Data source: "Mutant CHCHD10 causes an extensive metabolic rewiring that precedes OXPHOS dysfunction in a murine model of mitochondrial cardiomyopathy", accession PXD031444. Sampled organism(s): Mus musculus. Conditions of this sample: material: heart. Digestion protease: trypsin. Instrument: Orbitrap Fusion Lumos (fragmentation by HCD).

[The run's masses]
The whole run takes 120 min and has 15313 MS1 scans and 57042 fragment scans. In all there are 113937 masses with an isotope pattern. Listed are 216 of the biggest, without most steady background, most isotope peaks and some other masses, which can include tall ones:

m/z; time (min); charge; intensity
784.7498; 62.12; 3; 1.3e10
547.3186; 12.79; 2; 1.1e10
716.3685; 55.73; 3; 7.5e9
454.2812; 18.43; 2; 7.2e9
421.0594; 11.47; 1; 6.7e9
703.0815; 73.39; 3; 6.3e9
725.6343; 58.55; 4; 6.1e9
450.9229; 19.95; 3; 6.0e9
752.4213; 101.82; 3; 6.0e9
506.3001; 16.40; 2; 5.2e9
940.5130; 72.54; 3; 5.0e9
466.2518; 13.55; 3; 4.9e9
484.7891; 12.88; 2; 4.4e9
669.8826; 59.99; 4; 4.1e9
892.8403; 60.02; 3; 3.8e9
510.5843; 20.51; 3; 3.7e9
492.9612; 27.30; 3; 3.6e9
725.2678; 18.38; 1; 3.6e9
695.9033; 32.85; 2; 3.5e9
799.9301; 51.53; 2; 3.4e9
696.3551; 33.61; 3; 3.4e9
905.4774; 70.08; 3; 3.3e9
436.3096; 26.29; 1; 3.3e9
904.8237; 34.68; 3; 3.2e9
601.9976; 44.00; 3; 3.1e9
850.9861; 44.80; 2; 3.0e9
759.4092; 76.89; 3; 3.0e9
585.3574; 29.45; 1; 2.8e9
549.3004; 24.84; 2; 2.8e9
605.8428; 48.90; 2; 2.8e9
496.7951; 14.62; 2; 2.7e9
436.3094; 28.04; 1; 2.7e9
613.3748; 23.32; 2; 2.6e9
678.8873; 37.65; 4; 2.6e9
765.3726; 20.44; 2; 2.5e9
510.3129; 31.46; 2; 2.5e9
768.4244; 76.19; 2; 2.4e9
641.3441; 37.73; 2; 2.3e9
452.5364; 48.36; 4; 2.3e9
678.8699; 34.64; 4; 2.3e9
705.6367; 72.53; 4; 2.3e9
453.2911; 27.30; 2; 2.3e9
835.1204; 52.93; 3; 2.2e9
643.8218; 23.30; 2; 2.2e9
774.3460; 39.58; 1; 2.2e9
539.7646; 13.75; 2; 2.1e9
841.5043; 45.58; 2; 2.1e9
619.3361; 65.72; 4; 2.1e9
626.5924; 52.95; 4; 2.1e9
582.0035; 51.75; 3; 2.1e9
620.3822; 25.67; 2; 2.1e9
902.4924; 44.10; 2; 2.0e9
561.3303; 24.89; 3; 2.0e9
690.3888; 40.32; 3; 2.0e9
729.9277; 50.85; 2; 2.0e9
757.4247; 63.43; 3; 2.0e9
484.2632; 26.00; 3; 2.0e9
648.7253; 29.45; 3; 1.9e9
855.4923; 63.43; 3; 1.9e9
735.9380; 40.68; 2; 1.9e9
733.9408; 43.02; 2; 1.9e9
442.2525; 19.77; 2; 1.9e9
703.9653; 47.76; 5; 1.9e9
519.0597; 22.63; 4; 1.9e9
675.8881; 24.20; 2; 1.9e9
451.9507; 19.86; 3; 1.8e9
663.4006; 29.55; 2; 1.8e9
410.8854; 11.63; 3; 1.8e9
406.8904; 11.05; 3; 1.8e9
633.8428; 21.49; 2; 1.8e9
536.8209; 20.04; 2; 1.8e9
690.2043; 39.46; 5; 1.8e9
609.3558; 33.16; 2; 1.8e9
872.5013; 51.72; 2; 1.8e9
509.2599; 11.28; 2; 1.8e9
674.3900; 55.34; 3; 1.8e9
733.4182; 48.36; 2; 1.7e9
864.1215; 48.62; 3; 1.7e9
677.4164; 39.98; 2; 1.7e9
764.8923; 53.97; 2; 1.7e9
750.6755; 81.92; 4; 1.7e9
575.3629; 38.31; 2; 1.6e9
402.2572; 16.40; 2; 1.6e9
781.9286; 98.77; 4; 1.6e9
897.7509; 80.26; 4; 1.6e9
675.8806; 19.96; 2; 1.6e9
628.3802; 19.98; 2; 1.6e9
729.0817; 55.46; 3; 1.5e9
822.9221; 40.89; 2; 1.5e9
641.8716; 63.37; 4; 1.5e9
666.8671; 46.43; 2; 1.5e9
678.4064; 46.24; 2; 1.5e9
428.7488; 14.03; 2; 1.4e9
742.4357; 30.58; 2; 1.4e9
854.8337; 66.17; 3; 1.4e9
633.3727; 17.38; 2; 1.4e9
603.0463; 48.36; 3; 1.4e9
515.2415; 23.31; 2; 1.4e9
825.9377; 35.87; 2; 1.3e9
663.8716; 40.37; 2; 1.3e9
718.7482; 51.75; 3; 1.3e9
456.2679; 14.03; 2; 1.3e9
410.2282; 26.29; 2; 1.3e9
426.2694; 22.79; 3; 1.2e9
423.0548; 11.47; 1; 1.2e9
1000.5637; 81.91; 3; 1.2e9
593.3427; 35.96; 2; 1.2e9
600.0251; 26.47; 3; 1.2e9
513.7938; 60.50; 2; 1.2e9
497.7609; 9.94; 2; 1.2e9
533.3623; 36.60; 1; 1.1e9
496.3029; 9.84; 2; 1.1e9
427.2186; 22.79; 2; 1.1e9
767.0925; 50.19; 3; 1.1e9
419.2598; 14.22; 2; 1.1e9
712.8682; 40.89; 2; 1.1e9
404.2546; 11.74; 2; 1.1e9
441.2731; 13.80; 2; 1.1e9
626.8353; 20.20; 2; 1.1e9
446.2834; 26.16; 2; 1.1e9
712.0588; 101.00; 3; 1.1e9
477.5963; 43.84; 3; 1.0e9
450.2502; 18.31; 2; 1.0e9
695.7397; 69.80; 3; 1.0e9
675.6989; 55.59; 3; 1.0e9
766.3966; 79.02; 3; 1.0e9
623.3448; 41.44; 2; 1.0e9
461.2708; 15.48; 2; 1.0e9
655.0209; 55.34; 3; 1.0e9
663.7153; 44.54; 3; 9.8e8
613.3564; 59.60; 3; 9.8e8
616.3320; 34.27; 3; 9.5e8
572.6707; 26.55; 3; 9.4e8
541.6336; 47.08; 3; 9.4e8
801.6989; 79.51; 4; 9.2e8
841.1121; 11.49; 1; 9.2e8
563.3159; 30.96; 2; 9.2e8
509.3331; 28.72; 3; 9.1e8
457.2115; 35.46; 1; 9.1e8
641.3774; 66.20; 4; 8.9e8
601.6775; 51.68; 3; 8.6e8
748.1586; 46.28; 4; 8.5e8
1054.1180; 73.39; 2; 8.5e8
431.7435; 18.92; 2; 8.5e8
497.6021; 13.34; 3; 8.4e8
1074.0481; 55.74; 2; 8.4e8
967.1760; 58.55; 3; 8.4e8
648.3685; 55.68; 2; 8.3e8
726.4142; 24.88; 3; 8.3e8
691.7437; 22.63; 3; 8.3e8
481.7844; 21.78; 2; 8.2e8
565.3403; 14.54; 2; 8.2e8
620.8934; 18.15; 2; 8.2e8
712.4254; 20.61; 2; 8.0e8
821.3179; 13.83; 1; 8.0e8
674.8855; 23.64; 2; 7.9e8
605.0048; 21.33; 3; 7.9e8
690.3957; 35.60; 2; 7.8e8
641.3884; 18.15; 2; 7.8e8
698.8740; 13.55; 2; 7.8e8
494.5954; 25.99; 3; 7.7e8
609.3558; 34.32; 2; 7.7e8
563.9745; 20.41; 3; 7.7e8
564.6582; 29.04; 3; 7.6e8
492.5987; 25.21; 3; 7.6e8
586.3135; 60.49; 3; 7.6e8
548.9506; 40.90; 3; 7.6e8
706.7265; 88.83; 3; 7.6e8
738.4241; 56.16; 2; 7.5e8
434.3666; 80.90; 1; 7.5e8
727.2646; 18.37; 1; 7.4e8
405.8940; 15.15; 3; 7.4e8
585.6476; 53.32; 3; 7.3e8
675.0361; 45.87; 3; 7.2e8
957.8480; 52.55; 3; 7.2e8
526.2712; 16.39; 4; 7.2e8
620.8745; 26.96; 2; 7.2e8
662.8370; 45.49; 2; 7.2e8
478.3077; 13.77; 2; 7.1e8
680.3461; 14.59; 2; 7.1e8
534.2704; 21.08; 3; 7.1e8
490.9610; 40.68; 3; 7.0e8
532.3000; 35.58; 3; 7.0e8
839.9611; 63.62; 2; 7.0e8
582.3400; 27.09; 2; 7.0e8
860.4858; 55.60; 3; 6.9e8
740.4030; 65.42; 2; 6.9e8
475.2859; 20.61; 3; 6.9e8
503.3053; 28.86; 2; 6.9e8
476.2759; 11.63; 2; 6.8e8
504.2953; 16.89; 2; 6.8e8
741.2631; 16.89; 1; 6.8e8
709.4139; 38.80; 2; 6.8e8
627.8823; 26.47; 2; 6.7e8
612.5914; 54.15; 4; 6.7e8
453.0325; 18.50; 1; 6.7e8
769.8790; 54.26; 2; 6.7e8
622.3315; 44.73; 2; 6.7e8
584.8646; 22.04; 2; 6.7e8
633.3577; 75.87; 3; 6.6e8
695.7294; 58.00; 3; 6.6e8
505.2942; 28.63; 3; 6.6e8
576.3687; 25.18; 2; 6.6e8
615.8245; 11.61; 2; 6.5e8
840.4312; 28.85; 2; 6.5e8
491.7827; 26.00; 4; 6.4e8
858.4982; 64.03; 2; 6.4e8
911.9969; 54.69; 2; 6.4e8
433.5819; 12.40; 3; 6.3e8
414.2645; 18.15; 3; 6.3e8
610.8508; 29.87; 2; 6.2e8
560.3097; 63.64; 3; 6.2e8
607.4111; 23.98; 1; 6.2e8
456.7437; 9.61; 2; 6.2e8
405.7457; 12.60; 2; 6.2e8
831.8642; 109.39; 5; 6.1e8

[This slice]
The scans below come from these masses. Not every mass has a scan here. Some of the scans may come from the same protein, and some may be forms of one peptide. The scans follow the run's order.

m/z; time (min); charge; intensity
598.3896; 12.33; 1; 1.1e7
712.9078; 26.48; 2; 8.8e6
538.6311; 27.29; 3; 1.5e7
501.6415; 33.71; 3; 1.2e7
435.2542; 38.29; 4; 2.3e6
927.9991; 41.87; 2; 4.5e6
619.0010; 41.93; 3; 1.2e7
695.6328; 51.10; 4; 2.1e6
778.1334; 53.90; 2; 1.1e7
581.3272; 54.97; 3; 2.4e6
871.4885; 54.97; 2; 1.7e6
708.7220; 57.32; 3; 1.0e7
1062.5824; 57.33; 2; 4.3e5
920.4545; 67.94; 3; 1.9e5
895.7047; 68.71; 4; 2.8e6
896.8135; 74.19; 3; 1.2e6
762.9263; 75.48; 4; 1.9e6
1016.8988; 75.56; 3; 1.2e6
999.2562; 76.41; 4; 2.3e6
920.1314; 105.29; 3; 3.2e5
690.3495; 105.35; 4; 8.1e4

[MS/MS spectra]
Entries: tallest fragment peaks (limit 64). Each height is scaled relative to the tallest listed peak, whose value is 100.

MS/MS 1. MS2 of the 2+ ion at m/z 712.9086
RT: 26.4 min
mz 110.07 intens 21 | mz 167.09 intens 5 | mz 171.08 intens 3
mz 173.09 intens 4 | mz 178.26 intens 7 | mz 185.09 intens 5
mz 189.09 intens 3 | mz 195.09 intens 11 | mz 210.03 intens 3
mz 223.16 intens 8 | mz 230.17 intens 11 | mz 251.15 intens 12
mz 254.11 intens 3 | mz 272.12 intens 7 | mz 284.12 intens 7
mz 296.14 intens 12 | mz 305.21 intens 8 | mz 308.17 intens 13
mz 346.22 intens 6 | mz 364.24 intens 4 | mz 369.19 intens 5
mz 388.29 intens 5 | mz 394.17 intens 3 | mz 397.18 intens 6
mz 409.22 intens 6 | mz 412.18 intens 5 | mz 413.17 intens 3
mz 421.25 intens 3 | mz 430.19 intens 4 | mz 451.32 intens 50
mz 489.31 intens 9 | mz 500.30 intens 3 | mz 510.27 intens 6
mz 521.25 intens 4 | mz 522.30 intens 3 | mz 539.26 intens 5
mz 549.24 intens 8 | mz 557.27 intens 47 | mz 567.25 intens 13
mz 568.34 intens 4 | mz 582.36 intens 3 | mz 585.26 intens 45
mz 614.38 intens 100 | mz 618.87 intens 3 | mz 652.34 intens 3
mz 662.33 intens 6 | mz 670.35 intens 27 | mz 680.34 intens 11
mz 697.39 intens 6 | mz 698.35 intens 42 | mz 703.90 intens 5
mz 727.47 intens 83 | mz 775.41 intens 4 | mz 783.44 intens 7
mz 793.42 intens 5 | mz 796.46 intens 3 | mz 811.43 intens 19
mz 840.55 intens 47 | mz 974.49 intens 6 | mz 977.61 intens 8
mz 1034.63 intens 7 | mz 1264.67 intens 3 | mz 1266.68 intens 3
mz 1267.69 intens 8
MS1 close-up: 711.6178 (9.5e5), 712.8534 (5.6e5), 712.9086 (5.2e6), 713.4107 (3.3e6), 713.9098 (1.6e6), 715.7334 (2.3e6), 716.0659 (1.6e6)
Ranking: {"STTTGHLIYK[+304.2071]": 0.99}
Peak annotations:
- 451.32: y1
- 614.38: y2
- 727.47: y3
- 840.55: y4
- 977.61: y5
- 489.31: y5(2+)
- 1034.63: y6
- 568.34: y7(2+)
- 618.87: y8(2+)
- 189.09: b2
- 585.26: b6
- 698.35: b7
- 811.43: b8
- 974.49: b9
- 171.08: b2-H2O
- 272.12: b3-H2O
- 430.19: b5-H2O
- 567.25: b6-H2O
- 680.34: b7-H2O
- 793.42: b8-H2O
- 557.27: a6
- 670.35: a7
- 783.44: a8
- 703.90: prec-H2O(2+)
- 167.09: int. GH-CO
- 195.09: int. GH
- 223.16: int. HL-CO
- 251.15: int. HL
- 296.14: int. TGH
- 308.17: int. GHL
- 364.24: int. HLI
- 397.18: int. TTGH
- 409.22: int. TGHL
- 421.25: int. GHLI
- 110.07: imm(H)
- 305.21: cleaved tag

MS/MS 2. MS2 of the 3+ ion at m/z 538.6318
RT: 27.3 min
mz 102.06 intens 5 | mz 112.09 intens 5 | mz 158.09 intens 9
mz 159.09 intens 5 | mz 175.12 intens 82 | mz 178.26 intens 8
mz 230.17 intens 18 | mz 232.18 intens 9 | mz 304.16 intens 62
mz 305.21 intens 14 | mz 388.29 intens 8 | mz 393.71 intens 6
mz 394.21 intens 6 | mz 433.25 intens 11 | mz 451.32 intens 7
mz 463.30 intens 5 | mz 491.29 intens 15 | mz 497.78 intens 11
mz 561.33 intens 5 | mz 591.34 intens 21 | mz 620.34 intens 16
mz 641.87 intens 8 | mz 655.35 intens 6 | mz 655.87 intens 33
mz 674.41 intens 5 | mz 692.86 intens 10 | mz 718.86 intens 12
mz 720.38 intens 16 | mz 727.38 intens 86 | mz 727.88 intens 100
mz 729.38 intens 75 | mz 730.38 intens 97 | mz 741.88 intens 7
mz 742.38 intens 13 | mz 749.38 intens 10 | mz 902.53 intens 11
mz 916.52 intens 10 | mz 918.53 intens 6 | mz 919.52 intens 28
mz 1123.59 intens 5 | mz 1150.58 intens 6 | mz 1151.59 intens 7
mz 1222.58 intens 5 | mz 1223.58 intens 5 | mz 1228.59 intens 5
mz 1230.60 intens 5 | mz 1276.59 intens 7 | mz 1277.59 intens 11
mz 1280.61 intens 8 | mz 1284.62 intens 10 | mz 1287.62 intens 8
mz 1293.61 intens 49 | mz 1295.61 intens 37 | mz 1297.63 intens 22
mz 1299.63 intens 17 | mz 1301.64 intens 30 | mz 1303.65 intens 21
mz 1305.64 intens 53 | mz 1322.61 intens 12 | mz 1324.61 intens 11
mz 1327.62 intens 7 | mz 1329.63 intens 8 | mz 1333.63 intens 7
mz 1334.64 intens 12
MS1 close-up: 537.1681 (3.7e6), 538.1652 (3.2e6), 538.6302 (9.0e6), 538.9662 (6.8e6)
Ranking: {"[+304.2071]-WEEK[+304.2071]EER": 0.99}
Peak annotations:
- 175.12: y1
- 304.16: y2
- 433.25: y4(2+)
- 497.78: y5(2+)
- 1123.59: y6
- 491.29: b1
- 620.34: b2
- 749.38: b3
- 591.34: b4(2+)
- 655.87: b5(2+)
- 158.09: y1-NH3
- 463.30: a1
- 102.06: imm(E)
- 112.09: imm(R-NH3)
- 159.09: imm(W)
- 305.21: cleaved tag

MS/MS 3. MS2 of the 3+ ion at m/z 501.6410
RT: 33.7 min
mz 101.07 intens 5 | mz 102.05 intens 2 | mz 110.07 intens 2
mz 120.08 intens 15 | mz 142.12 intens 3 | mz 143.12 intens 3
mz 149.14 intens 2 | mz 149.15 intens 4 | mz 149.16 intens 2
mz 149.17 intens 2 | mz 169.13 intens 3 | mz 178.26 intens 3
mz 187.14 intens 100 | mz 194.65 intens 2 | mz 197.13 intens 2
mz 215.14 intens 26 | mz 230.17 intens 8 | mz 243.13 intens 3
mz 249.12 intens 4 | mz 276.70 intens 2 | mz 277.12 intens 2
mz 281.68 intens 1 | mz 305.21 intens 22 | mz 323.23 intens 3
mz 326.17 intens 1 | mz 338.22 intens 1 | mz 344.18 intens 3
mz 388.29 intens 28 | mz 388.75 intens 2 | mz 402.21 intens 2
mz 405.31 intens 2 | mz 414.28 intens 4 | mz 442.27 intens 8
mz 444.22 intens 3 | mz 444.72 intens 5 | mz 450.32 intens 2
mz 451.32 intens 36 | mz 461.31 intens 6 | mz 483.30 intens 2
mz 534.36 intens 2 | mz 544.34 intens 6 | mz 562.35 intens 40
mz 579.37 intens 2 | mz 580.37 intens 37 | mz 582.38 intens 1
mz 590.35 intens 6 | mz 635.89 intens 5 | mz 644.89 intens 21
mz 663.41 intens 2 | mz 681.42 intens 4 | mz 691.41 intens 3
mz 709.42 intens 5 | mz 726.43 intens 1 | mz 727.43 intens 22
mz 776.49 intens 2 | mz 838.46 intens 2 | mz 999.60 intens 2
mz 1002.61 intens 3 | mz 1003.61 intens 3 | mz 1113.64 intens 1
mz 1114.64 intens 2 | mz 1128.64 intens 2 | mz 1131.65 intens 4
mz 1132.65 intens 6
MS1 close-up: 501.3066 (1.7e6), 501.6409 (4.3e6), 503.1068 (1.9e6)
Ranking: {"TIEK[+304.2071]FEK[+304.2071]": 0.98}
Peak annotations:
- 451.32: y1
- 580.37: y2
- 727.43: y3
- 644.89: y5(2+)
- 215.14: b2
- 344.18: b3
- 776.49: b4
- 388.75: b4(2+)
- 562.35: y2-H2O
- 281.68: y2-H2O(2+)
- 709.42: y3-H2O
- 635.89: y5-H2O(2+)
- 197.13: b2-H2O
- 326.17: b3-H2O
- 187.14: a2
- 243.13: int. IE
- 249.12: int. FE-CO
- 277.12: int. FE
- 838.46: int. EK[+304.2071]FE
- 102.05: imm(E)
- 120.08: imm(F)
- 305.21: cleaved tag

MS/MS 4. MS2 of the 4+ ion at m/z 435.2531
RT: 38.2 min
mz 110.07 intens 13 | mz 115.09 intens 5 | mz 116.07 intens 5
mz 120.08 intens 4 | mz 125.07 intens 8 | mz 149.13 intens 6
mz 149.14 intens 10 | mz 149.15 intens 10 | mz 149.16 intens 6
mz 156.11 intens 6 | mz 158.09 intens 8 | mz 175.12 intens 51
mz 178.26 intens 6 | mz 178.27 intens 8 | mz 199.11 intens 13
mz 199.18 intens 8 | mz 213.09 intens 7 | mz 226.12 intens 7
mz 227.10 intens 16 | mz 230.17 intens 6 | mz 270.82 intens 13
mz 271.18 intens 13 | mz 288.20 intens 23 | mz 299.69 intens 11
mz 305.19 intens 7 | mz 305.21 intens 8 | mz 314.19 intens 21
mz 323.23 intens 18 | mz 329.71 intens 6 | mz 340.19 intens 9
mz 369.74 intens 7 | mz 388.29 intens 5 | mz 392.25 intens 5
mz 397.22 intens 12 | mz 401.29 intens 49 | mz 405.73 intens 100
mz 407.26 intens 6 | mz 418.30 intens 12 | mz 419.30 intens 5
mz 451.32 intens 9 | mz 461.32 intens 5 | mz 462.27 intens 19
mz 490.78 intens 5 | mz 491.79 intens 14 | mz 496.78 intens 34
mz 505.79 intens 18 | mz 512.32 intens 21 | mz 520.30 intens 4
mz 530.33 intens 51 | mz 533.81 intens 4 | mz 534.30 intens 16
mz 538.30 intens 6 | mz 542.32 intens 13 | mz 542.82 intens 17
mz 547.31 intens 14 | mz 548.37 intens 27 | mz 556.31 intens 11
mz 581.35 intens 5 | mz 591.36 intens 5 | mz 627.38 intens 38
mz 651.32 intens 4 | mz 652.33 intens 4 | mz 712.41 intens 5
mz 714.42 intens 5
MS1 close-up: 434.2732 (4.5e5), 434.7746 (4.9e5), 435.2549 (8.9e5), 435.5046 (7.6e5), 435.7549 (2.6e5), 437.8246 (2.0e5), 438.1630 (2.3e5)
Ranking: {"[+304.2071]-RHPDLSTPELLR": 0.99}
Peak annotations:
- 175.12: y1
- 288.20: y2
- 401.29: y3
- 530.33: y4
- 627.38: y5
- 314.19: y5(2+)
- 461.32: b1
- 299.69: b2(2+)
- 405.73: b4(2+)
- 270.82: b4(3+)
- 462.27: b5(2+)
- 505.79: b6(2+)
- 556.31: b7(2+)
- 158.09: y1-NH3
- 271.18: y2-NH3
- 512.32: y4-H2O
- 305.19: y5-H2O(2+)
- 581.35: b2-NH3
- 397.22: b4-NH3(2+)
- 496.78: b6-H2O(2+)
- 547.31: b7-H2O(2+)
- 199.11: int. TP
- 213.09: int. PD
- 227.10: int. PE
- 340.19: int. PEL
- 110.07: imm(H)
- 305.21: cleaved tag

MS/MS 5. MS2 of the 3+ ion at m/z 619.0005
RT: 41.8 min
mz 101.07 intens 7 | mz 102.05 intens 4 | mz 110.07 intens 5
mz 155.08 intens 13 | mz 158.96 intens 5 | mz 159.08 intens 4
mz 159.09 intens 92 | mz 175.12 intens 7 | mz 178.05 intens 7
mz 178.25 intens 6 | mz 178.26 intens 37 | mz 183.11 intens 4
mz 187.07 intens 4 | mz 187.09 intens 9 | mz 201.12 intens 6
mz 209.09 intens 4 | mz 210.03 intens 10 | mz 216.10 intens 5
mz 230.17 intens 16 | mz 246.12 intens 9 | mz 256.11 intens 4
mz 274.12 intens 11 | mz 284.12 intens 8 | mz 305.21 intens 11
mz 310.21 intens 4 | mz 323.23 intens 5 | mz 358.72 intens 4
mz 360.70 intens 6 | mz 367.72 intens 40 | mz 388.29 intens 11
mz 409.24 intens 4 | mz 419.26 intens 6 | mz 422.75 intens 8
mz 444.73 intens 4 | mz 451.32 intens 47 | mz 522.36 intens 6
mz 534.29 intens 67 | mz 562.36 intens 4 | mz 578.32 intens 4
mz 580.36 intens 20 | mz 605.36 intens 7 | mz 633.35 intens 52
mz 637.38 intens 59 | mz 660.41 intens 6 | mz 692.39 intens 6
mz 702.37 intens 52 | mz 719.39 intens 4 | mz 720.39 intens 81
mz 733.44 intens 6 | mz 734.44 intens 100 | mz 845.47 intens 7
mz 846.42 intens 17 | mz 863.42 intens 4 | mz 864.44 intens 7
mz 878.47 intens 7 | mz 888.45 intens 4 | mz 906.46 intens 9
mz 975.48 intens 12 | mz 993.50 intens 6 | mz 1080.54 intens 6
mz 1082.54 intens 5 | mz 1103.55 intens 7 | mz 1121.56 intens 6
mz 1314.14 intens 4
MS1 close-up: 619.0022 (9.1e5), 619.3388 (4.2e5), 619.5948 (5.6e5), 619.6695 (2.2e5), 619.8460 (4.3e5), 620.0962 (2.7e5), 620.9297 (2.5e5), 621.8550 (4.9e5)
Ranking: {"[+304.2071]-NDVSWSQPGEK[+304.2071]": 0.99}
Peak annotations:
- 451.32: y1
- 580.36: y2
- 637.38: y3
- 734.44: y4
- 367.72: y4(2+)
- 419.26: b1
- 534.29: b2
- 633.35: b3
- 720.39: b4
- 906.46: b5
- 993.50: b6
- 1121.56: b7
- 562.36: y2-H2O
- 358.72: y4-H2O(2+)
- 845.47: y5-NH3
- 422.75: y5-H2O(2+)
- 702.37: b4-H2O
- 888.45: b5-H2O
- 975.48: b6-H2O
- 1103.55: b7-H2O
- 605.36: a3
- 692.39: a4
- 878.47: a5
- 155.08: int. PG
- 187.07: int. GE
- 216.10: int. SQ
- 246.12: int. SW-CO
- 256.11: int. SW-H2O
- 274.12: int. SW
- 284.12: int. PGE
- 101.07: imm(Q)
- 102.05: imm(E)
- 159.09: imm(W)
- 305.21: cleaved tag

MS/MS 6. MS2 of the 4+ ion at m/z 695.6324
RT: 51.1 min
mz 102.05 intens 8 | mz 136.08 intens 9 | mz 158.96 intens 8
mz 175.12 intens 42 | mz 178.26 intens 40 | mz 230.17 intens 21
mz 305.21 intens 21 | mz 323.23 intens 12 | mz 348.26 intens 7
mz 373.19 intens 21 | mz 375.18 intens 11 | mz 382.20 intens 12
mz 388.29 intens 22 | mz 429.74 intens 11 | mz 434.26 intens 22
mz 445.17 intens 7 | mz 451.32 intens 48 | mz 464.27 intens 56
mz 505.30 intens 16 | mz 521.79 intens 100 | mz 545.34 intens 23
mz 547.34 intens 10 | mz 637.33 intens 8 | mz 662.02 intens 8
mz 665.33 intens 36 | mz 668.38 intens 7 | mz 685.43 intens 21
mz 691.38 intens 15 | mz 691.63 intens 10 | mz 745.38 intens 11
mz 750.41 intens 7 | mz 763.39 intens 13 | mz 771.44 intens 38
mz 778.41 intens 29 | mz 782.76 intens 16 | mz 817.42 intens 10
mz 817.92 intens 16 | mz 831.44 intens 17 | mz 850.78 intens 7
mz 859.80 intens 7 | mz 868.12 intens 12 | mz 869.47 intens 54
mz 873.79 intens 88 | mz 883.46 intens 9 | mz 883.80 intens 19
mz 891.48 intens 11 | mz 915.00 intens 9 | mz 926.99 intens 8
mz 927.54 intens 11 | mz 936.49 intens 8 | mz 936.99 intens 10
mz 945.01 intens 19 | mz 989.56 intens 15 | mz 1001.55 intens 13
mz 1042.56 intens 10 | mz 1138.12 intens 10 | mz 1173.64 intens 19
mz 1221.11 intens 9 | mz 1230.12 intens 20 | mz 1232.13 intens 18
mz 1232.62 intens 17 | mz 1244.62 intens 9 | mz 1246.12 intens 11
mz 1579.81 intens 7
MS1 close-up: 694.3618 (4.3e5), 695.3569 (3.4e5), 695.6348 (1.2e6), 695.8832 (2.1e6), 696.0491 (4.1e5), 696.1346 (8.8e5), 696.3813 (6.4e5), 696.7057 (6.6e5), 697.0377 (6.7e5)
Ranking: {"[+304.2071]-EAC[+57.0215]IINANK[+304.2071]DDRPEGLSLR": 0.99}
Peak annotations:
- 175.12: y1
- 545.34: y5
- 771.44: y7
- 927.54: y8
- 464.27: y8(2+)
- 1042.56: y9
- 521.79: y9(2+)
- 945.01: y14(2+)
- 1001.55: y15(2+)
- 1138.12: y17(2+)
- 1173.64: y18(2+)
- 782.76: y18(3+)
- 434.26: b1
- 505.30: b2
- 665.33: b3
- 778.41: b4
- 869.47: b10(2+)
- 926.99: b11(2+)
- 831.44: b17(3+)
- 936.49: y14-NH3(2+)
- 637.33: a3
- 691.38: prec-NH3(4+)
- 102.05: imm(E)
- 305.21: cleaved tag
- 691.63: prec-NH3(4+) 13C
- 936.99: y14-NH3(2+) 13C

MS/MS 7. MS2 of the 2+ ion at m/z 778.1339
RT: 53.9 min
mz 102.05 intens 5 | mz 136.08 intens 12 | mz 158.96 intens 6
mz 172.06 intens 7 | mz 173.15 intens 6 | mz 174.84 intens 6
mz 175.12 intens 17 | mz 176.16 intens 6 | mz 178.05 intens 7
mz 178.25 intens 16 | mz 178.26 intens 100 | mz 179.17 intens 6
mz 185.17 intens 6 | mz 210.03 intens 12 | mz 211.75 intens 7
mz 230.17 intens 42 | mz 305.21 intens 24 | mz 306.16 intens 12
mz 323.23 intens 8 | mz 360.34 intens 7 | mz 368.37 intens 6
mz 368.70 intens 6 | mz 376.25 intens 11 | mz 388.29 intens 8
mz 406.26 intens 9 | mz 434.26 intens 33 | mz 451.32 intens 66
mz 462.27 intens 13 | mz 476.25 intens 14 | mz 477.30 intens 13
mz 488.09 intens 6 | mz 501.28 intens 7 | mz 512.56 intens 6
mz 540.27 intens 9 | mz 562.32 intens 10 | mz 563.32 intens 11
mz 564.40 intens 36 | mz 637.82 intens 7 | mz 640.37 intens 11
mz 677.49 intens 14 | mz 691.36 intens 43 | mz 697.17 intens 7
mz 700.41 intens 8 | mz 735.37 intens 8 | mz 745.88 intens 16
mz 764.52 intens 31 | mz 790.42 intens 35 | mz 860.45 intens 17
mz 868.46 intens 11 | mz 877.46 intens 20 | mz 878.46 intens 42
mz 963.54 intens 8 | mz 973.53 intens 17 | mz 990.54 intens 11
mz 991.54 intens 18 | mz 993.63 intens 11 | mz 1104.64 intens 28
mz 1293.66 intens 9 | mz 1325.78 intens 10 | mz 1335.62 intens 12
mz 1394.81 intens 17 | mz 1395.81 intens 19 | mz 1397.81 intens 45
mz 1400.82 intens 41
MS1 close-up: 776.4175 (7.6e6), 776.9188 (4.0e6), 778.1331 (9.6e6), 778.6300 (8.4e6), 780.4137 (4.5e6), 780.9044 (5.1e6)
Ranking: no peptide assigned

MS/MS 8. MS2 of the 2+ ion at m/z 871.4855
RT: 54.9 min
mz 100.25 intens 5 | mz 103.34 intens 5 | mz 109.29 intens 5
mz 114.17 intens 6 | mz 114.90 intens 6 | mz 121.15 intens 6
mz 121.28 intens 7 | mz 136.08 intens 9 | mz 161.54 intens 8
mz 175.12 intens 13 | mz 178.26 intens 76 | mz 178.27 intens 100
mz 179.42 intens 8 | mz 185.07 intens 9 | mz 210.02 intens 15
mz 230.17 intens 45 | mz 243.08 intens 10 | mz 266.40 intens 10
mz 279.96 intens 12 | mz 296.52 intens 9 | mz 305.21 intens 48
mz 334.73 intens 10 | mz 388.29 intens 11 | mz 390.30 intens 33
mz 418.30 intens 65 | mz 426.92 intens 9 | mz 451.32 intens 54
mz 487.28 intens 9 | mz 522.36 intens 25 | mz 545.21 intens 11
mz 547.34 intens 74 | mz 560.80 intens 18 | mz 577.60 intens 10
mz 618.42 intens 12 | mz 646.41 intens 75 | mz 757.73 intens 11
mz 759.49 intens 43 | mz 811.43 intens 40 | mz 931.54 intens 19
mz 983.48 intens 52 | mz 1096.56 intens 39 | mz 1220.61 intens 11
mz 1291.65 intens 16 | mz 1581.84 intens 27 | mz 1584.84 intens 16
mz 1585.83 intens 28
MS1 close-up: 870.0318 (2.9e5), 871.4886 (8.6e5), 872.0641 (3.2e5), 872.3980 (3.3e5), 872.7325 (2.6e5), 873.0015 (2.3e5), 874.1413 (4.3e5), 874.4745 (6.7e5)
Ranking: {"[+304.2071]-IEVIGDC[+57.0215]EAK[+304.2071]": 0.99}
Peak annotations:
- 451.32: y1
- 522.36: y2
- 811.43: y4
- 983.48: y6
- 1096.56: y7
- 418.30: b1
- 547.34: b2
- 646.41: b3
- 759.49: b4
- 931.54: b6
- 1220.61: b8
- 1291.65: b9
- 390.30: a1
- 618.42: a3
- 305.21: cleaved tag

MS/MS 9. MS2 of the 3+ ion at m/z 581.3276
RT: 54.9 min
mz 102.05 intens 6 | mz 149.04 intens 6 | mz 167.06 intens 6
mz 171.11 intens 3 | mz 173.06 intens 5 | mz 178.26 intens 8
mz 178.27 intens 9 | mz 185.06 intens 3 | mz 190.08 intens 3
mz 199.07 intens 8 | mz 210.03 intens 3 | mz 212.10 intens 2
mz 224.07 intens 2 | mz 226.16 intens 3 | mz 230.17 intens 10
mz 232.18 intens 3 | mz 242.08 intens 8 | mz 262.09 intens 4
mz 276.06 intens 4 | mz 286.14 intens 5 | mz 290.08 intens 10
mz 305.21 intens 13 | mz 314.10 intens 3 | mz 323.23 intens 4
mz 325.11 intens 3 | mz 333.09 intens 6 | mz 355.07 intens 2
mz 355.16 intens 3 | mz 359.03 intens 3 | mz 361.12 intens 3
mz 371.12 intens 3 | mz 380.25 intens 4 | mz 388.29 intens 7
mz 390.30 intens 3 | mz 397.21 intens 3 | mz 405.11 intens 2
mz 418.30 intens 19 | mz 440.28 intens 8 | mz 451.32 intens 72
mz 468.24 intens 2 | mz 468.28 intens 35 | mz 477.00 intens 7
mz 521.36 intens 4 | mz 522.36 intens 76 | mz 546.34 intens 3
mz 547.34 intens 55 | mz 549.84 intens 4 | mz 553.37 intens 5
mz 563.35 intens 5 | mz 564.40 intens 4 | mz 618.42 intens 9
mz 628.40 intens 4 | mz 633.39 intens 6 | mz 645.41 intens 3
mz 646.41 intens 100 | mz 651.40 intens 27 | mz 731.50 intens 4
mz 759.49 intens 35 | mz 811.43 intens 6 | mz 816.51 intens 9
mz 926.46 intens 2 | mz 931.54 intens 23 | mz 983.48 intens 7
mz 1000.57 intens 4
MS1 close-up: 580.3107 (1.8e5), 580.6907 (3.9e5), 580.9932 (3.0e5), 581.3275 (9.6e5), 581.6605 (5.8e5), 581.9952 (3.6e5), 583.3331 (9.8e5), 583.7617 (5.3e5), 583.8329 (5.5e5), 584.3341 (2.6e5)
Same neutral mass as scan 8, in a different charge state and at about the same time. The peaks in common include scan 8's b2, b3, b4, b6, y1, y2, y4 and y6.
Ranking: {"[+304.2071]-IEVIGDC[+57.0215]EAK[+304.2071]": 0.99}
Peak annotations:
- 451.32: y1
- 226.16: y1(2+)
- 522.36: y2
- 651.40: y3
- 811.43: y4
- 926.46: y5
- 983.48: y6
- 418.30: b1
- 547.34: b2
- 646.41: b3
- 759.49: b4
- 816.51: b5
- 931.54: b6
- 633.39: y3-H2O
- 397.21: y4-H2O(2+)
- 628.40: b3-H2O
- 390.30: a1
- 618.42: a3
- 731.50: a4
- 171.11: int. IG
- 173.06: int. GD
- 262.09: int. C[+57.0215]E-CO
- 276.06: int. DC[+57.0215]
- 286.14: int. IGD
- 290.08: int. C[+57.0215]E
- 333.09: int. GDC[+57.0215]
- 361.12: int. C[+57.0215]EA
- 405.11: int. DC[+57.0215]E
- 102.05: imm(E)
- 305.21: cleaved tag

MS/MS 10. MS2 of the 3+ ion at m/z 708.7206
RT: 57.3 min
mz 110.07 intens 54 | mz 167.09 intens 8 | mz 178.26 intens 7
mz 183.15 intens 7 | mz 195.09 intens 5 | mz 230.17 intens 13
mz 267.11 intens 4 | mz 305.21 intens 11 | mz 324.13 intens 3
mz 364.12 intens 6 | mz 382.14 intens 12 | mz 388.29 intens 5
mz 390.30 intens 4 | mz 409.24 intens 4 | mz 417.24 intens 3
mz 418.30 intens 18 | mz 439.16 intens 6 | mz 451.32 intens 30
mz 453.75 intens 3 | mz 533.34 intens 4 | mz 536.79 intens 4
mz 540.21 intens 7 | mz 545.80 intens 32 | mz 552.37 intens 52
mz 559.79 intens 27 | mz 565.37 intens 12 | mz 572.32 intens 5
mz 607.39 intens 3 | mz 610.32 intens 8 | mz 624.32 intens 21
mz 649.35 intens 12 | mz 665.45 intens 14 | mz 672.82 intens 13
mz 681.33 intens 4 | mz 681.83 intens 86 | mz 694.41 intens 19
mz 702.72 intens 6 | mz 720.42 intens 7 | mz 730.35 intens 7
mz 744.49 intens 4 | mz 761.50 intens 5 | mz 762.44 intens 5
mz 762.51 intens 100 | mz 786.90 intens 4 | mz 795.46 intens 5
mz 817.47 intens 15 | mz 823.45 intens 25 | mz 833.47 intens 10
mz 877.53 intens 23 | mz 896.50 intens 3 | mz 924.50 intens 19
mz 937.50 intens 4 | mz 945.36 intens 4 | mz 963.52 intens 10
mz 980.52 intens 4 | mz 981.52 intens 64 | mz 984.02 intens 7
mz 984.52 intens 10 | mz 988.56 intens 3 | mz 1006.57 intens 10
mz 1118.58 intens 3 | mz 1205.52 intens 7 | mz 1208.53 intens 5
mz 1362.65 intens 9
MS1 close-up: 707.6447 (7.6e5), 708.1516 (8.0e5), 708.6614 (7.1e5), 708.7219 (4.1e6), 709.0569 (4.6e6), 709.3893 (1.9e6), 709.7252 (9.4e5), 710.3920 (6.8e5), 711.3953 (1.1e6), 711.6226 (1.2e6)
Ranking: {"[+304.2071]-LFEETGHEDPITK[+304.2071]": 0.99}
Peak annotations:
- 451.32: y1
- 552.37: y2
- 665.45: y3
- 762.51: y4
- 877.53: y5
- 1006.57: y6
- 572.32: y7(2+)
- 418.30: b1
- 565.37: b2
- 694.41: b3
- 823.45: b4
- 924.50: b5
- 981.52: b6
- 1118.58: b7
- 559.79: b7(2+)
- 624.32: b8(2+)
- 1362.65: b9
- 681.83: b9(2+)
- 730.35: b10(2+)
- 786.90: b11(2+)
- 744.49: y4-H2O
- 988.56: y6-H2O
- 963.52: b6-H2O
- 672.82: b9-H2O(2+)
- 390.30: a1
- 795.46: a4
- 896.50: a5
- 702.72: prec-H2O(3+)
- 167.09: int. GH-CO
- 195.09: int. GH
- 267.11: int. HE
- 324.13: int. GHE
- 364.12: int. HED-H2O
- 382.14: int. HED
- 439.16: int. GHED
- 110.07: imm(H)
- 305.21: cleaved tag
Probable second peptide in the scan: [+304.2071]-AASDIAMTELPPTHPIR (3+), giving b4 649.35, y6 720.42, b5 762.44, y7 817.47, b6 833.47

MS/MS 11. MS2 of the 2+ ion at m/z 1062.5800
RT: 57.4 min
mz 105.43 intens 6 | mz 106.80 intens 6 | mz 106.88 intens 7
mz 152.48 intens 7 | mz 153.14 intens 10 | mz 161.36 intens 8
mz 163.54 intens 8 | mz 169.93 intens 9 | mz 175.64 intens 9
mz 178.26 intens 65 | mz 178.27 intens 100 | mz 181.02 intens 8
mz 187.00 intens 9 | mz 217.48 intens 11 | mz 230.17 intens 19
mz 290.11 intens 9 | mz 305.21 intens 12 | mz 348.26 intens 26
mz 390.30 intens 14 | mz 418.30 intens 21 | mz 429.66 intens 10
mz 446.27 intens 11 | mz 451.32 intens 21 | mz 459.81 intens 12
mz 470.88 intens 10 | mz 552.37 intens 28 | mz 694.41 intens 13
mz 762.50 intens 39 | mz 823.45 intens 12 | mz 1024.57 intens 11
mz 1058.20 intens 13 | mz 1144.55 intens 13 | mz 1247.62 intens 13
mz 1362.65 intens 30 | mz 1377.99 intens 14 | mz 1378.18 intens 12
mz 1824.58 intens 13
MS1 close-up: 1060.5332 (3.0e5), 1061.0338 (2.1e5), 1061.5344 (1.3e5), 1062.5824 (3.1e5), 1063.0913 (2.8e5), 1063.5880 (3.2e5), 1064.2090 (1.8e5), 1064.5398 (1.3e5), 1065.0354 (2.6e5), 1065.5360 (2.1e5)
The same neutral mass as scan 10, at another charge and at about the same time. The peaks in common include that scan's b1, b3, b4, b9, y1, y2 and y4.
Ranking: {"[+304.2071]-LFEETGHEDPITK[+304.2071]": 0.99}
Peak annotations:
- 451.32: y1
- 552.37: y2
- 762.50: y4
- 418.30: b1
- 694.41: b3
- 823.45: b4
- 1247.62: b8
- 1362.65: b9
- 390.30: a1
- 305.21: cleaved tag

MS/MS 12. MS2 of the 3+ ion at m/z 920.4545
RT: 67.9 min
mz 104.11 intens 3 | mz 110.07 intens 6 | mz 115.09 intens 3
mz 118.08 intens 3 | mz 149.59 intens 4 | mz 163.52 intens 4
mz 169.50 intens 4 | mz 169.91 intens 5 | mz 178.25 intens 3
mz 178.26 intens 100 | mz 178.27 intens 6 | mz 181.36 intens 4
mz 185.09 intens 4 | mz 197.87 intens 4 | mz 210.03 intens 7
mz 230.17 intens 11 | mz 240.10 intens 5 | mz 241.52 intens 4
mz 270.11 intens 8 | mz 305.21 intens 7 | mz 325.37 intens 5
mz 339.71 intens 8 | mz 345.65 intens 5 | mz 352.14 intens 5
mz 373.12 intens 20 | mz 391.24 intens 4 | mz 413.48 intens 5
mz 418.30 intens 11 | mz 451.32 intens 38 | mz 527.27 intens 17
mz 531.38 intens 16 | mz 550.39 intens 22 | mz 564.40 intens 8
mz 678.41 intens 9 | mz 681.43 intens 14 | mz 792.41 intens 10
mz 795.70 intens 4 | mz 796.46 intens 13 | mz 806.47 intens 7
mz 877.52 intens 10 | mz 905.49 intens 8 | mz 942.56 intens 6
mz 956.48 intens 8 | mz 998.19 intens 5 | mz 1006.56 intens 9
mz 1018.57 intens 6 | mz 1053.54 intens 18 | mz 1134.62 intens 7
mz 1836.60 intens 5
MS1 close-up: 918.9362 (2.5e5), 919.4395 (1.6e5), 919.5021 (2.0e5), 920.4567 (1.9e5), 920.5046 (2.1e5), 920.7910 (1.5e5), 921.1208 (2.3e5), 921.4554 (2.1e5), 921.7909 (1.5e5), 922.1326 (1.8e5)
Ranking: {"[+304.2071]-LLM[+15.9949]QAEQTSDGPDPC[+57.0215]DMVK[+304.2071]": 0.99}
Peak annotations:
- 451.32: y1
- 550.39: y2
- 681.43: y3
- 796.46: y4
- 956.48: y5
- 1053.54: y6
- 527.27: y6(2+)
- 418.30: b1
- 531.38: b2
- 678.41: b3
- 806.47: b4
- 877.52: b5
- 1006.56: b6
- 1134.62: b7
- 942.56: b6-CH4SO
- 270.11: int. DGP
- 373.12: int. DPC[+57.0215]
- 305.21: cleaved tag

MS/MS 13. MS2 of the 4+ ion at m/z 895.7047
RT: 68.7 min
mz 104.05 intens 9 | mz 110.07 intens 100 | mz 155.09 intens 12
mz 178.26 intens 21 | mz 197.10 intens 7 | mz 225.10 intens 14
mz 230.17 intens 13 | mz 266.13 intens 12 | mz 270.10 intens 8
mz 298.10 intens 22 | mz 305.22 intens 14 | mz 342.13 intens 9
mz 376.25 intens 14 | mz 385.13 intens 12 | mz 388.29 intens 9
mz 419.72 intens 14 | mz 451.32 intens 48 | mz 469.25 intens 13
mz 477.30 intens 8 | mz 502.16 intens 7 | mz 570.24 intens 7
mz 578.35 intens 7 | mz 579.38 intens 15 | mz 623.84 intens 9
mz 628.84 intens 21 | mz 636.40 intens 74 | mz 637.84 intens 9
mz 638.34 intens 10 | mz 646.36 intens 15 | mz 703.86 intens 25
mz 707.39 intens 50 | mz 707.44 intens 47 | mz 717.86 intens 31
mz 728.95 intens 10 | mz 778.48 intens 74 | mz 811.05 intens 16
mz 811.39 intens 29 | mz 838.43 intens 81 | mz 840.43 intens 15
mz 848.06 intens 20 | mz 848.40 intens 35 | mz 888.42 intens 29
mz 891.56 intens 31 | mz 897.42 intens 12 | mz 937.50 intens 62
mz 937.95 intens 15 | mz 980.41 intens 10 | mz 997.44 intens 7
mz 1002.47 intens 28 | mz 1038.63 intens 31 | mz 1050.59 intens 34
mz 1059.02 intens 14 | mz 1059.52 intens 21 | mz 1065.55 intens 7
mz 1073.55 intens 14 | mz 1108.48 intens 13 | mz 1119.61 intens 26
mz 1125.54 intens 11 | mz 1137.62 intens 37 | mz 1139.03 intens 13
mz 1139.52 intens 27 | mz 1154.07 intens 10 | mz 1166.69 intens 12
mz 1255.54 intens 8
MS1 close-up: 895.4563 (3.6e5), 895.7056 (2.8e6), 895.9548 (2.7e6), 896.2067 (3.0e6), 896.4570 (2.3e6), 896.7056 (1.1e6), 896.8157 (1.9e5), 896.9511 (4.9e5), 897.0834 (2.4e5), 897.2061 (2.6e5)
Ranking: {"[+304.2071]-ATTEMVLSHC[+57.0215]PEDVELC[+57.0215]HQFIAAGQK[+304.2071]": 0.99}
Peak annotations:
- 451.32: y1
- 579.38: y2
- 636.40: y3
- 707.44: y4
- 778.48: y5
- 891.56: y6
- 1038.63: y7
- 1166.69: y8
- 1073.55: y16(2+)
- 376.25: b1
- 477.30: b2
- 578.35: b3
- 707.39: b4
- 838.43: b5
- 937.50: b6
- 1050.59: b7
- 1137.62: b8
- 637.84: b9(2+)
- 717.86: b10(2+)
- 888.42: b13(2+)
- 937.95: b14(2+)
- 1002.47: b15(2+)
- 1059.02: b16(2+)
- 1139.03: b17(2+)
- 848.06: b19(3+)
- 1119.61: b8-H2O
- 628.84: b9-H2O(2+)
- 197.10: int. SH-CO
- 225.10: int. SH
- 266.13: int. HQ
- 270.10: int. HC[+57.0215]-CO
- 298.10: int. HC[+57.0215]
- 342.13: int. PED
- 385.13: int. SHC[+57.0215]
- 502.16: int. C[+57.0215]PED
- 570.24: int. PEDVE
- 104.05: imm(M)
- 110.07: imm(H)
- 305.22: cleaved tag
- 638.34: b9(2+) 13C
- 848.40: b19(3+) 13C
- 1059.52: b16(2+) 13C
- 1139.52: b17(2+) 13C

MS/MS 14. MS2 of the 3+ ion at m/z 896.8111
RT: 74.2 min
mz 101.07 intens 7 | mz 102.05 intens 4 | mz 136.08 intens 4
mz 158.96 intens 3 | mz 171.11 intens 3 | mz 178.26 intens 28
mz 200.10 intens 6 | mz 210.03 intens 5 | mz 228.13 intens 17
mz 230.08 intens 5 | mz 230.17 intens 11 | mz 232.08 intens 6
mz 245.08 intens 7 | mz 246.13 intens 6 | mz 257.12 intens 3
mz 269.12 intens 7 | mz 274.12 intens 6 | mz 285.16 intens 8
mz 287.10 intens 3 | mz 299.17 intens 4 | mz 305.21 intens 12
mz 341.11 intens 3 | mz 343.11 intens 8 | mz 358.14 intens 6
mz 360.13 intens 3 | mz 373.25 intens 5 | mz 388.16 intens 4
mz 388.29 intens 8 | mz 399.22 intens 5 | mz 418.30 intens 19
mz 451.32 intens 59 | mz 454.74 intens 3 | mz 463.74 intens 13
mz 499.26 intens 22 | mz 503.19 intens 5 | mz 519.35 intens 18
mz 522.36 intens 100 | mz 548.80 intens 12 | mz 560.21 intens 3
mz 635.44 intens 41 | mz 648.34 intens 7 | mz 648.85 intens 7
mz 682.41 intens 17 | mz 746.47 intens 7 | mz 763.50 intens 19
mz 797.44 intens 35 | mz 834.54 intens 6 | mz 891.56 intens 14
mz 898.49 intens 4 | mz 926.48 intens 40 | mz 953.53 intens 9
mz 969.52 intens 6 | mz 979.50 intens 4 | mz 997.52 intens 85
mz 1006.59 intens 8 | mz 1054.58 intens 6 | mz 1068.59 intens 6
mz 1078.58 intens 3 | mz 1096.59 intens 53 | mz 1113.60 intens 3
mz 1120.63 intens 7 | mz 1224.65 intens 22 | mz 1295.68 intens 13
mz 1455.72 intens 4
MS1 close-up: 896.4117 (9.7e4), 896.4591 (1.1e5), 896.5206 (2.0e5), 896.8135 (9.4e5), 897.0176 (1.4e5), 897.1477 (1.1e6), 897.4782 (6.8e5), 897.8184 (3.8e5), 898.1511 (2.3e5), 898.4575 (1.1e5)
Ranking: {"[+304.2071]-LTYDEAVQAC[+57.0215]LNDGAQIAK[+304.2071]": 0.99}
Peak annotations:
- 451.32: y1
- 522.36: y2
- 635.44: y3
- 763.50: y4
- 834.54: y5
- 891.56: y6
- 1006.59: y7
- 1120.63: y8
- 418.30: b1
- 519.35: b2
- 682.41: b3
- 797.44: b4
- 926.48: b5
- 997.52: b6
- 1096.59: b7
- 1224.65: b8
- 1295.68: b9
- 1455.72: b10
- 746.47: y4-NH3
- 979.50: b6-H2O
- 1078.58: b7-H2O
- 898.49: a5
- 969.52: a6
- 1068.59: a7
- 171.11: int. AV
- 200.10: int. QA
- 228.13: int. VQ
- 230.08: int. ND
- 232.08: int. AC[+57.0215]
- 245.08: int. DE
- 246.13: int. C[+57.0215]L-CO
- 257.12: int. GAQ
- 274.12: int. C[+57.0215]L
- 287.10: int. NDG
- 299.17: int. AVQ
- 358.14: int. NDGA
- 360.13: int. QAC[+57.0215]
- 388.16: int. C[+57.0215]LN
- 503.19: int. C[+57.0215]LND
- 101.07: imm(Q)
- 102.05: imm(E)
- 136.08: imm(Y)
- 305.21: cleaved tag

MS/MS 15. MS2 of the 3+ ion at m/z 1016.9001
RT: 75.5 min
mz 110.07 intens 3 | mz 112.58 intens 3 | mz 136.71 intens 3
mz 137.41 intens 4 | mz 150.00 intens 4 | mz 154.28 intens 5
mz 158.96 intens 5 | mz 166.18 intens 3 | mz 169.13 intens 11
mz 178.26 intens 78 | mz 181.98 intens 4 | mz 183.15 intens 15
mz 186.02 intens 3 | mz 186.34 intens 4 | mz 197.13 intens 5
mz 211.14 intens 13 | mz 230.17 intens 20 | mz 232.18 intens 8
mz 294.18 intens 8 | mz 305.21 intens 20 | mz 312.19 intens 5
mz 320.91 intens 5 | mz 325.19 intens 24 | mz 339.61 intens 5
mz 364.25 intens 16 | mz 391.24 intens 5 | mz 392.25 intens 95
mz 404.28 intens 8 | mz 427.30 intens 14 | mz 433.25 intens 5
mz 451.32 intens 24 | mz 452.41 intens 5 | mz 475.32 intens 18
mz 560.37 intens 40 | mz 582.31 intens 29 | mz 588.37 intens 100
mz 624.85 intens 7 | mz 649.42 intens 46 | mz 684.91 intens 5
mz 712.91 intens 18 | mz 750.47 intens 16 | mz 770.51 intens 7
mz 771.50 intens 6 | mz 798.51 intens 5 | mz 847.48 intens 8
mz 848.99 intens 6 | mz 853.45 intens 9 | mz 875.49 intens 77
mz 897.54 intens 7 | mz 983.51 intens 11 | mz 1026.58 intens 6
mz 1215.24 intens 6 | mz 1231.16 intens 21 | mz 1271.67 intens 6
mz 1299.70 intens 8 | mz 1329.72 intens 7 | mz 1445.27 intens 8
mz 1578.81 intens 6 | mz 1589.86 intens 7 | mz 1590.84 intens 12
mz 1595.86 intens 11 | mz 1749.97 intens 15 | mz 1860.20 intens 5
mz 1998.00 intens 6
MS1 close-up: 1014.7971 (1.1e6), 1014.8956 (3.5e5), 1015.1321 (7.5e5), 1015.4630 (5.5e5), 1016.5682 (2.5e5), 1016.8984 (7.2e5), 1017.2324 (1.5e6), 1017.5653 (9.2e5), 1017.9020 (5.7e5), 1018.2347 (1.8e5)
Ranking: {"[+304.2071]-SPVPITTPSDPIDREIEFTPTK[+304.2071]": 0.90}
Peak annotations:
- 451.32: y1
- 649.42: y3
- 750.47: y4
- 897.54: y5
- 1026.58: y6
- 712.91: y9(2+)
- 1749.97: y12
- 875.49: y12(2+)
- 1231.16: y19(2+)
- 392.25: b1
- 588.37: b3
- 798.51: b5
- 1299.70: b10
- 364.25: a1
- 560.37: a3
- 770.51: a5
- 169.13: int. PV-CO
- 183.15: int. PI-CO
- 197.13: int. PV
- 211.14: int. PI
- 294.18: int. PVP
- 312.19: int. PIT
- 305.21: cleaved tag

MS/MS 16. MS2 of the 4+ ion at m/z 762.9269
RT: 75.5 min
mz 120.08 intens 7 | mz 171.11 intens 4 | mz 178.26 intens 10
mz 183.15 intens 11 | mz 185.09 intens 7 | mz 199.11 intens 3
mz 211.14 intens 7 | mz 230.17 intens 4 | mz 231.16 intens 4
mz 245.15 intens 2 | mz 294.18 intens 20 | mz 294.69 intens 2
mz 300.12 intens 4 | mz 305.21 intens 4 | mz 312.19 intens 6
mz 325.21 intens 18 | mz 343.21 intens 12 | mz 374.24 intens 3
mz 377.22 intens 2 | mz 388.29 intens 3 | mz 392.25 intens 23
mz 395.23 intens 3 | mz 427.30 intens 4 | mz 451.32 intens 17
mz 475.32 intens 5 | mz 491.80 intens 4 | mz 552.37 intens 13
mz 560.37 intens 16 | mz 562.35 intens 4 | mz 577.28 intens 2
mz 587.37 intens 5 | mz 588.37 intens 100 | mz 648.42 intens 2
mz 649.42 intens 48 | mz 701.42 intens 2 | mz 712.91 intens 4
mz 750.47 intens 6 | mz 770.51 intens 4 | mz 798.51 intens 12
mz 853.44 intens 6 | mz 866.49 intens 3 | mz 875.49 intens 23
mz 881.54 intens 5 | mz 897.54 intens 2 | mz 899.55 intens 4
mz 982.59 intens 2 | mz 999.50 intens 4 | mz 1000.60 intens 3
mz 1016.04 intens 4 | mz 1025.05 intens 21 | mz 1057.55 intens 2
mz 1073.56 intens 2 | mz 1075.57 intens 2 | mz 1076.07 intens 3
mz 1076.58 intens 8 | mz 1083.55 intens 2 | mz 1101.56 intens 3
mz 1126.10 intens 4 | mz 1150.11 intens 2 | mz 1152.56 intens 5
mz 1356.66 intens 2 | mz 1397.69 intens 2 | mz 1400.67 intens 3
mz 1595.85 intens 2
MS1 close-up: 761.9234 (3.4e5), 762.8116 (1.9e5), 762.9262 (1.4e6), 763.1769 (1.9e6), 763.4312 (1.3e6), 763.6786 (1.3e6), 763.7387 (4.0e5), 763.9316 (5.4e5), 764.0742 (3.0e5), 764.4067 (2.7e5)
Same neutral mass as scan 15, in a different charge state and at about the same time. Recurring here: that scan's b3, b5, y1, y3, y4, y5, y9(2+) and y12(2+).
Ranking: {"[+304.2071]-SPVPITTPSDPIDREIEFTPTK[+304.2071]": 0.99}
Peak annotations:
- 451.32: y1
- 552.37: y2
- 649.42: y3
- 325.21: y3(2+)
- 750.47: y4
- 897.54: y5
- 712.91: y9(2+)
- 875.49: y12(2+)
- 1025.05: y15(2+)
- 1075.57: y16(2+)
- 1126.10: y17(2+)
- 392.25: b1
- 588.37: b3
- 798.51: b5
- 899.55: b6
- 1000.60: b7
- 1076.58: b17(2+)
- 1150.11: b18(2+)
- 866.49: y12-H2O(2+)
- 1016.04: y15-H2O(2+)
- 881.54: b6-H2O
- 982.59: b7-H2O
- 560.37: a3
- 770.51: a5
- 171.11: int. TP-CO
- 183.15: int. PI-CO
- 185.09: int. PS
- 199.11: int. TP
- 211.14: int. PI
- 294.18: int. PVP
- 300.12: int. PSD
- 312.19: int. PIT
- 120.08: imm(F)
- 305.21: cleaved tag
- 1076.07: y16(2+) 13C

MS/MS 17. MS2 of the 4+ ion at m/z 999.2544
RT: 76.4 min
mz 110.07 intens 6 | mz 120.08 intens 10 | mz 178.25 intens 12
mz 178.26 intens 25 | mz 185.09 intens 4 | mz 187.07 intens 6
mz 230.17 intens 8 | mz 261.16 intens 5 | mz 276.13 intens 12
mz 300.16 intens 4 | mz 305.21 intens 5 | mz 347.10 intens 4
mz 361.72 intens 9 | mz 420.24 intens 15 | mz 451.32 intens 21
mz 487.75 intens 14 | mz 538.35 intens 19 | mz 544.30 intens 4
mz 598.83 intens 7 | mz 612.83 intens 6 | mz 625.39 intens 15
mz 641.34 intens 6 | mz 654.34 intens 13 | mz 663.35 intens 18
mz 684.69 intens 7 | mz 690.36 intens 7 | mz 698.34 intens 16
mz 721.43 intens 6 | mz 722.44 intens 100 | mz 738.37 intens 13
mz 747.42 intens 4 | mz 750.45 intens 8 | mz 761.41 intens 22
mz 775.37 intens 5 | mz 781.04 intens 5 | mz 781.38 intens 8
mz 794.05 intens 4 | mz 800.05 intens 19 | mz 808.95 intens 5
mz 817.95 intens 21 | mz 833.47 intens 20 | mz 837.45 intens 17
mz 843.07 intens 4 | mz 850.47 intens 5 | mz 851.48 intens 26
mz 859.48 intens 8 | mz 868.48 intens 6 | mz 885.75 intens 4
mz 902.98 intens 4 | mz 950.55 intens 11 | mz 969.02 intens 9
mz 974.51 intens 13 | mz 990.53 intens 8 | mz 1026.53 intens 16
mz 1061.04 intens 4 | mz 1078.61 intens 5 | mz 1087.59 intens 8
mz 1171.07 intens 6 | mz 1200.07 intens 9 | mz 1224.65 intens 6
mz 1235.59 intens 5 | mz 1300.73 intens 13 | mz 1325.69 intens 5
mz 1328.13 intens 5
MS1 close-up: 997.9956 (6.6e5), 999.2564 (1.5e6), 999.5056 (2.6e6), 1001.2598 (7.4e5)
Ranking: {"[+304.2071]-DNGFVHIHTPVLTSNDC[+57.0215]EGAGELFQVEPSSK[+304.2071] isolated at M+1": 0.95}
Peak annotations:
- 451.32: y1
- 538.35: y2
- 625.39: y3
- 722.44: y4
- 361.72: y4(2+)
- 851.48: y5
- 950.55: y6
- 1078.61: y7
- 420.24: b1
- 738.37: b4
- 837.45: b5
- 974.51: b6
- 487.75: b6(2+)
- 1087.59: b7
- 544.30: b7(2+)
- 1224.65: b8
- 612.83: b8(2+)
- 1325.69: b9
- 663.35: b9(2+)
- 761.41: b11(2+)
- 817.95: b12(2+)
- 868.48: b13(2+)
- 969.02: b15(2+)
- 1026.53: b16(2+)
- 684.69: b16(3+)
- 1171.07: b18(2+)
- 781.04: b18(3+)
- 800.05: b19(3+)
- 1328.13: b22(2+)
- 885.75: b22(3+)
- 833.47: y5-H2O
- 654.34: b9-H2O(2+)
- 808.95: b12-H2O(2+)
- 859.48: b13-H2O(2+)
- 902.98: b14-H2O(2+)
- 185.09: int. PS
- 187.07: int. EG
- 261.16: int. LF
- 276.13: int. FQ
- 300.16: int. GEL
- 347.10: int. C[+57.0215]EG
- 110.07: imm(H)
- 120.08: imm(F)
- 305.21: cleaved tag
- 781.38: b18(3+) 13C

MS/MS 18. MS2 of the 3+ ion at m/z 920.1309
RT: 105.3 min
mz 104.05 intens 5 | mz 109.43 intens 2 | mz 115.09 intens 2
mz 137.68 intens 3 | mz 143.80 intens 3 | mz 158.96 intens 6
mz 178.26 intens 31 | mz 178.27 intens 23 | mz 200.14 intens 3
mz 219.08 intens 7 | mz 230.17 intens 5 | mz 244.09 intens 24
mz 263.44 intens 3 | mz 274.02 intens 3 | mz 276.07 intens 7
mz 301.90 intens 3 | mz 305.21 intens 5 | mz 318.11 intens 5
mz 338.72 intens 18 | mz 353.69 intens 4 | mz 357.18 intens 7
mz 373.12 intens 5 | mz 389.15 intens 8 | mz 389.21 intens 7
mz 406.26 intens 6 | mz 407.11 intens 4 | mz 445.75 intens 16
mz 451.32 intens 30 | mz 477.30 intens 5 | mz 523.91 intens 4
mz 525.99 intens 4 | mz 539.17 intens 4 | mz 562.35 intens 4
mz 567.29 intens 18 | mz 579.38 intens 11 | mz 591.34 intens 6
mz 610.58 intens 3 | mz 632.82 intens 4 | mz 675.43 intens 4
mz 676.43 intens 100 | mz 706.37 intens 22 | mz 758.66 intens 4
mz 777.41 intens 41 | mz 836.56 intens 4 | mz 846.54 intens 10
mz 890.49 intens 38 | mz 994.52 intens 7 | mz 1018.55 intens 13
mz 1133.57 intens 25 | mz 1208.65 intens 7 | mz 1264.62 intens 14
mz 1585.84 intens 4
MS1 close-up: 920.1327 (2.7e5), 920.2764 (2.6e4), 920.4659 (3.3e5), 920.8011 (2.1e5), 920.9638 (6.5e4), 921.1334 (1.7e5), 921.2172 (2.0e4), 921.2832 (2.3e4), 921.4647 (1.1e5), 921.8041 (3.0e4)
Ranking: {"[+304.2071]-TANDAIQDMLC[+57.0215]DMEGLPQK[+304.2071]": 0.99}
Peak annotations:
- 451.32: y1
- 579.38: y2
- 676.43: y3
- 338.72: y3(2+)
- 846.54: y5
- 406.26: b1
- 477.30: b2
- 591.34: b3
- 706.37: b4
- 777.41: b5
- 890.49: b6
- 1018.55: b7
- 1133.57: b8
- 1264.62: b9
- 562.35: y2-NH3
- 244.09: int. QD
- 276.07: int. C[+57.0215]D
- 318.11: int. MEG
- 357.18: int. IQD
- 389.15: int. LC[+57.0215]D
- 407.11: int. C[+57.0215]DM
- 104.05: imm(M)
- 305.21: cleaved tag

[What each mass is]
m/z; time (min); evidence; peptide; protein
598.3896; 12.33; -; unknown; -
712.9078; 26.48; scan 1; STTTGHLIYK[+304.2071]; Eef1a1 (or a close relative)
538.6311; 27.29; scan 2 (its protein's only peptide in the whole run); [+304.2071]-WEEK[+304.2071]EER; Lclat1 (rests on one peptide)
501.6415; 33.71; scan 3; TIEK[+304.2071]FEK[+304.2071]; Eef1a1 (or a close relative)
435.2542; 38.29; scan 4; [+304.2071]-RHPDLSTPELLR; Afm
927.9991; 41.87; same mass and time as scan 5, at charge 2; [+304.2071]-NDVSWSQPGEK[+304.2071]; Picalm
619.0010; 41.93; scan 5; [+304.2071]-NDVSWSQPGEK[+304.2071]; Picalm
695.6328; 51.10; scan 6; [+304.2071]-EAC[+57.0215]IINANK[+304.2071]DDRPEGLSLR; Afm
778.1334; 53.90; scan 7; unknown; -
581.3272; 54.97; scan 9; [+304.2071]-IEVIGDC[+57.0215]EAK[+304.2071]; Nars2
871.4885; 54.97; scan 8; [+304.2071]-IEVIGDC[+57.0215]EAK[+304.2071]; Nars2
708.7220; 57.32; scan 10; [+304.2071]-LFEETGHEDPITK[+304.2071]; Prepl
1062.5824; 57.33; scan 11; [+304.2071]-LFEETGHEDPITK[+304.2071]; Prepl
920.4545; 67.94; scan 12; [+304.2071]-LLM[+15.9949]QAEQTSDGPDPC[+57.0215]DMVK[+304.2071]; Cacna2d1
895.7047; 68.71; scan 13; [+304.2071]-ATTEMVLSHC[+57.0215]PEDVELC[+57.0215]HQFIAAGQK[+304.2071]; Nars2
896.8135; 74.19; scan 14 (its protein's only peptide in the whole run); [+304.2071]-LTYDEAVQAC[+57.0215]LNDGAQIAK[+304.2071]; Hapln1 (rests on one peptide)
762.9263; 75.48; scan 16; [+304.2071]-SPVPITTPSDPIDREIEFTPTK[+304.2071]; Acacb
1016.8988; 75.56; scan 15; [+304.2071]-SPVPITTPSDPIDREIEFTPTK[+304.2071]; Acacb
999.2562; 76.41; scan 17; [+304.2071]-DNGFVHIHTPVLTSNDC[+57.0215]EGAGELFQVEPSSK[+304.2071] isolated at M+1; Nars2
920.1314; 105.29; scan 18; [+304.2071]-TANDAIQDMLC[+57.0215]DMEGLPQK[+304.2071]; Afm
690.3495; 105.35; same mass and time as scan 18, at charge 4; [+304.2071]-TANDAIQDMLC[+57.0215]DMEGLPQK[+304.2071]; Afm

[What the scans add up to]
- Scans 1 and 3: 2 peptides of Elongation factor 1-alpha 1 (Eef1a1, P10126). These scans cover residues 21-30 and 38-44 of its 462 residues. Each could also come from a close relative.
- Scans 4, 6 and 18: 3 peptides of Afamin (Afm, O89020). These scans cover residues 89-107, 311-329 and 361-372 of its 608 residues.
- Scans 8, 9, 13 and 17: 3 peptides of Asparaginyl-tRNA synthetase (Nars2, Q8BGV0). These scans cover residues 115-124, 172-202 and 282-307 of its 477 residues.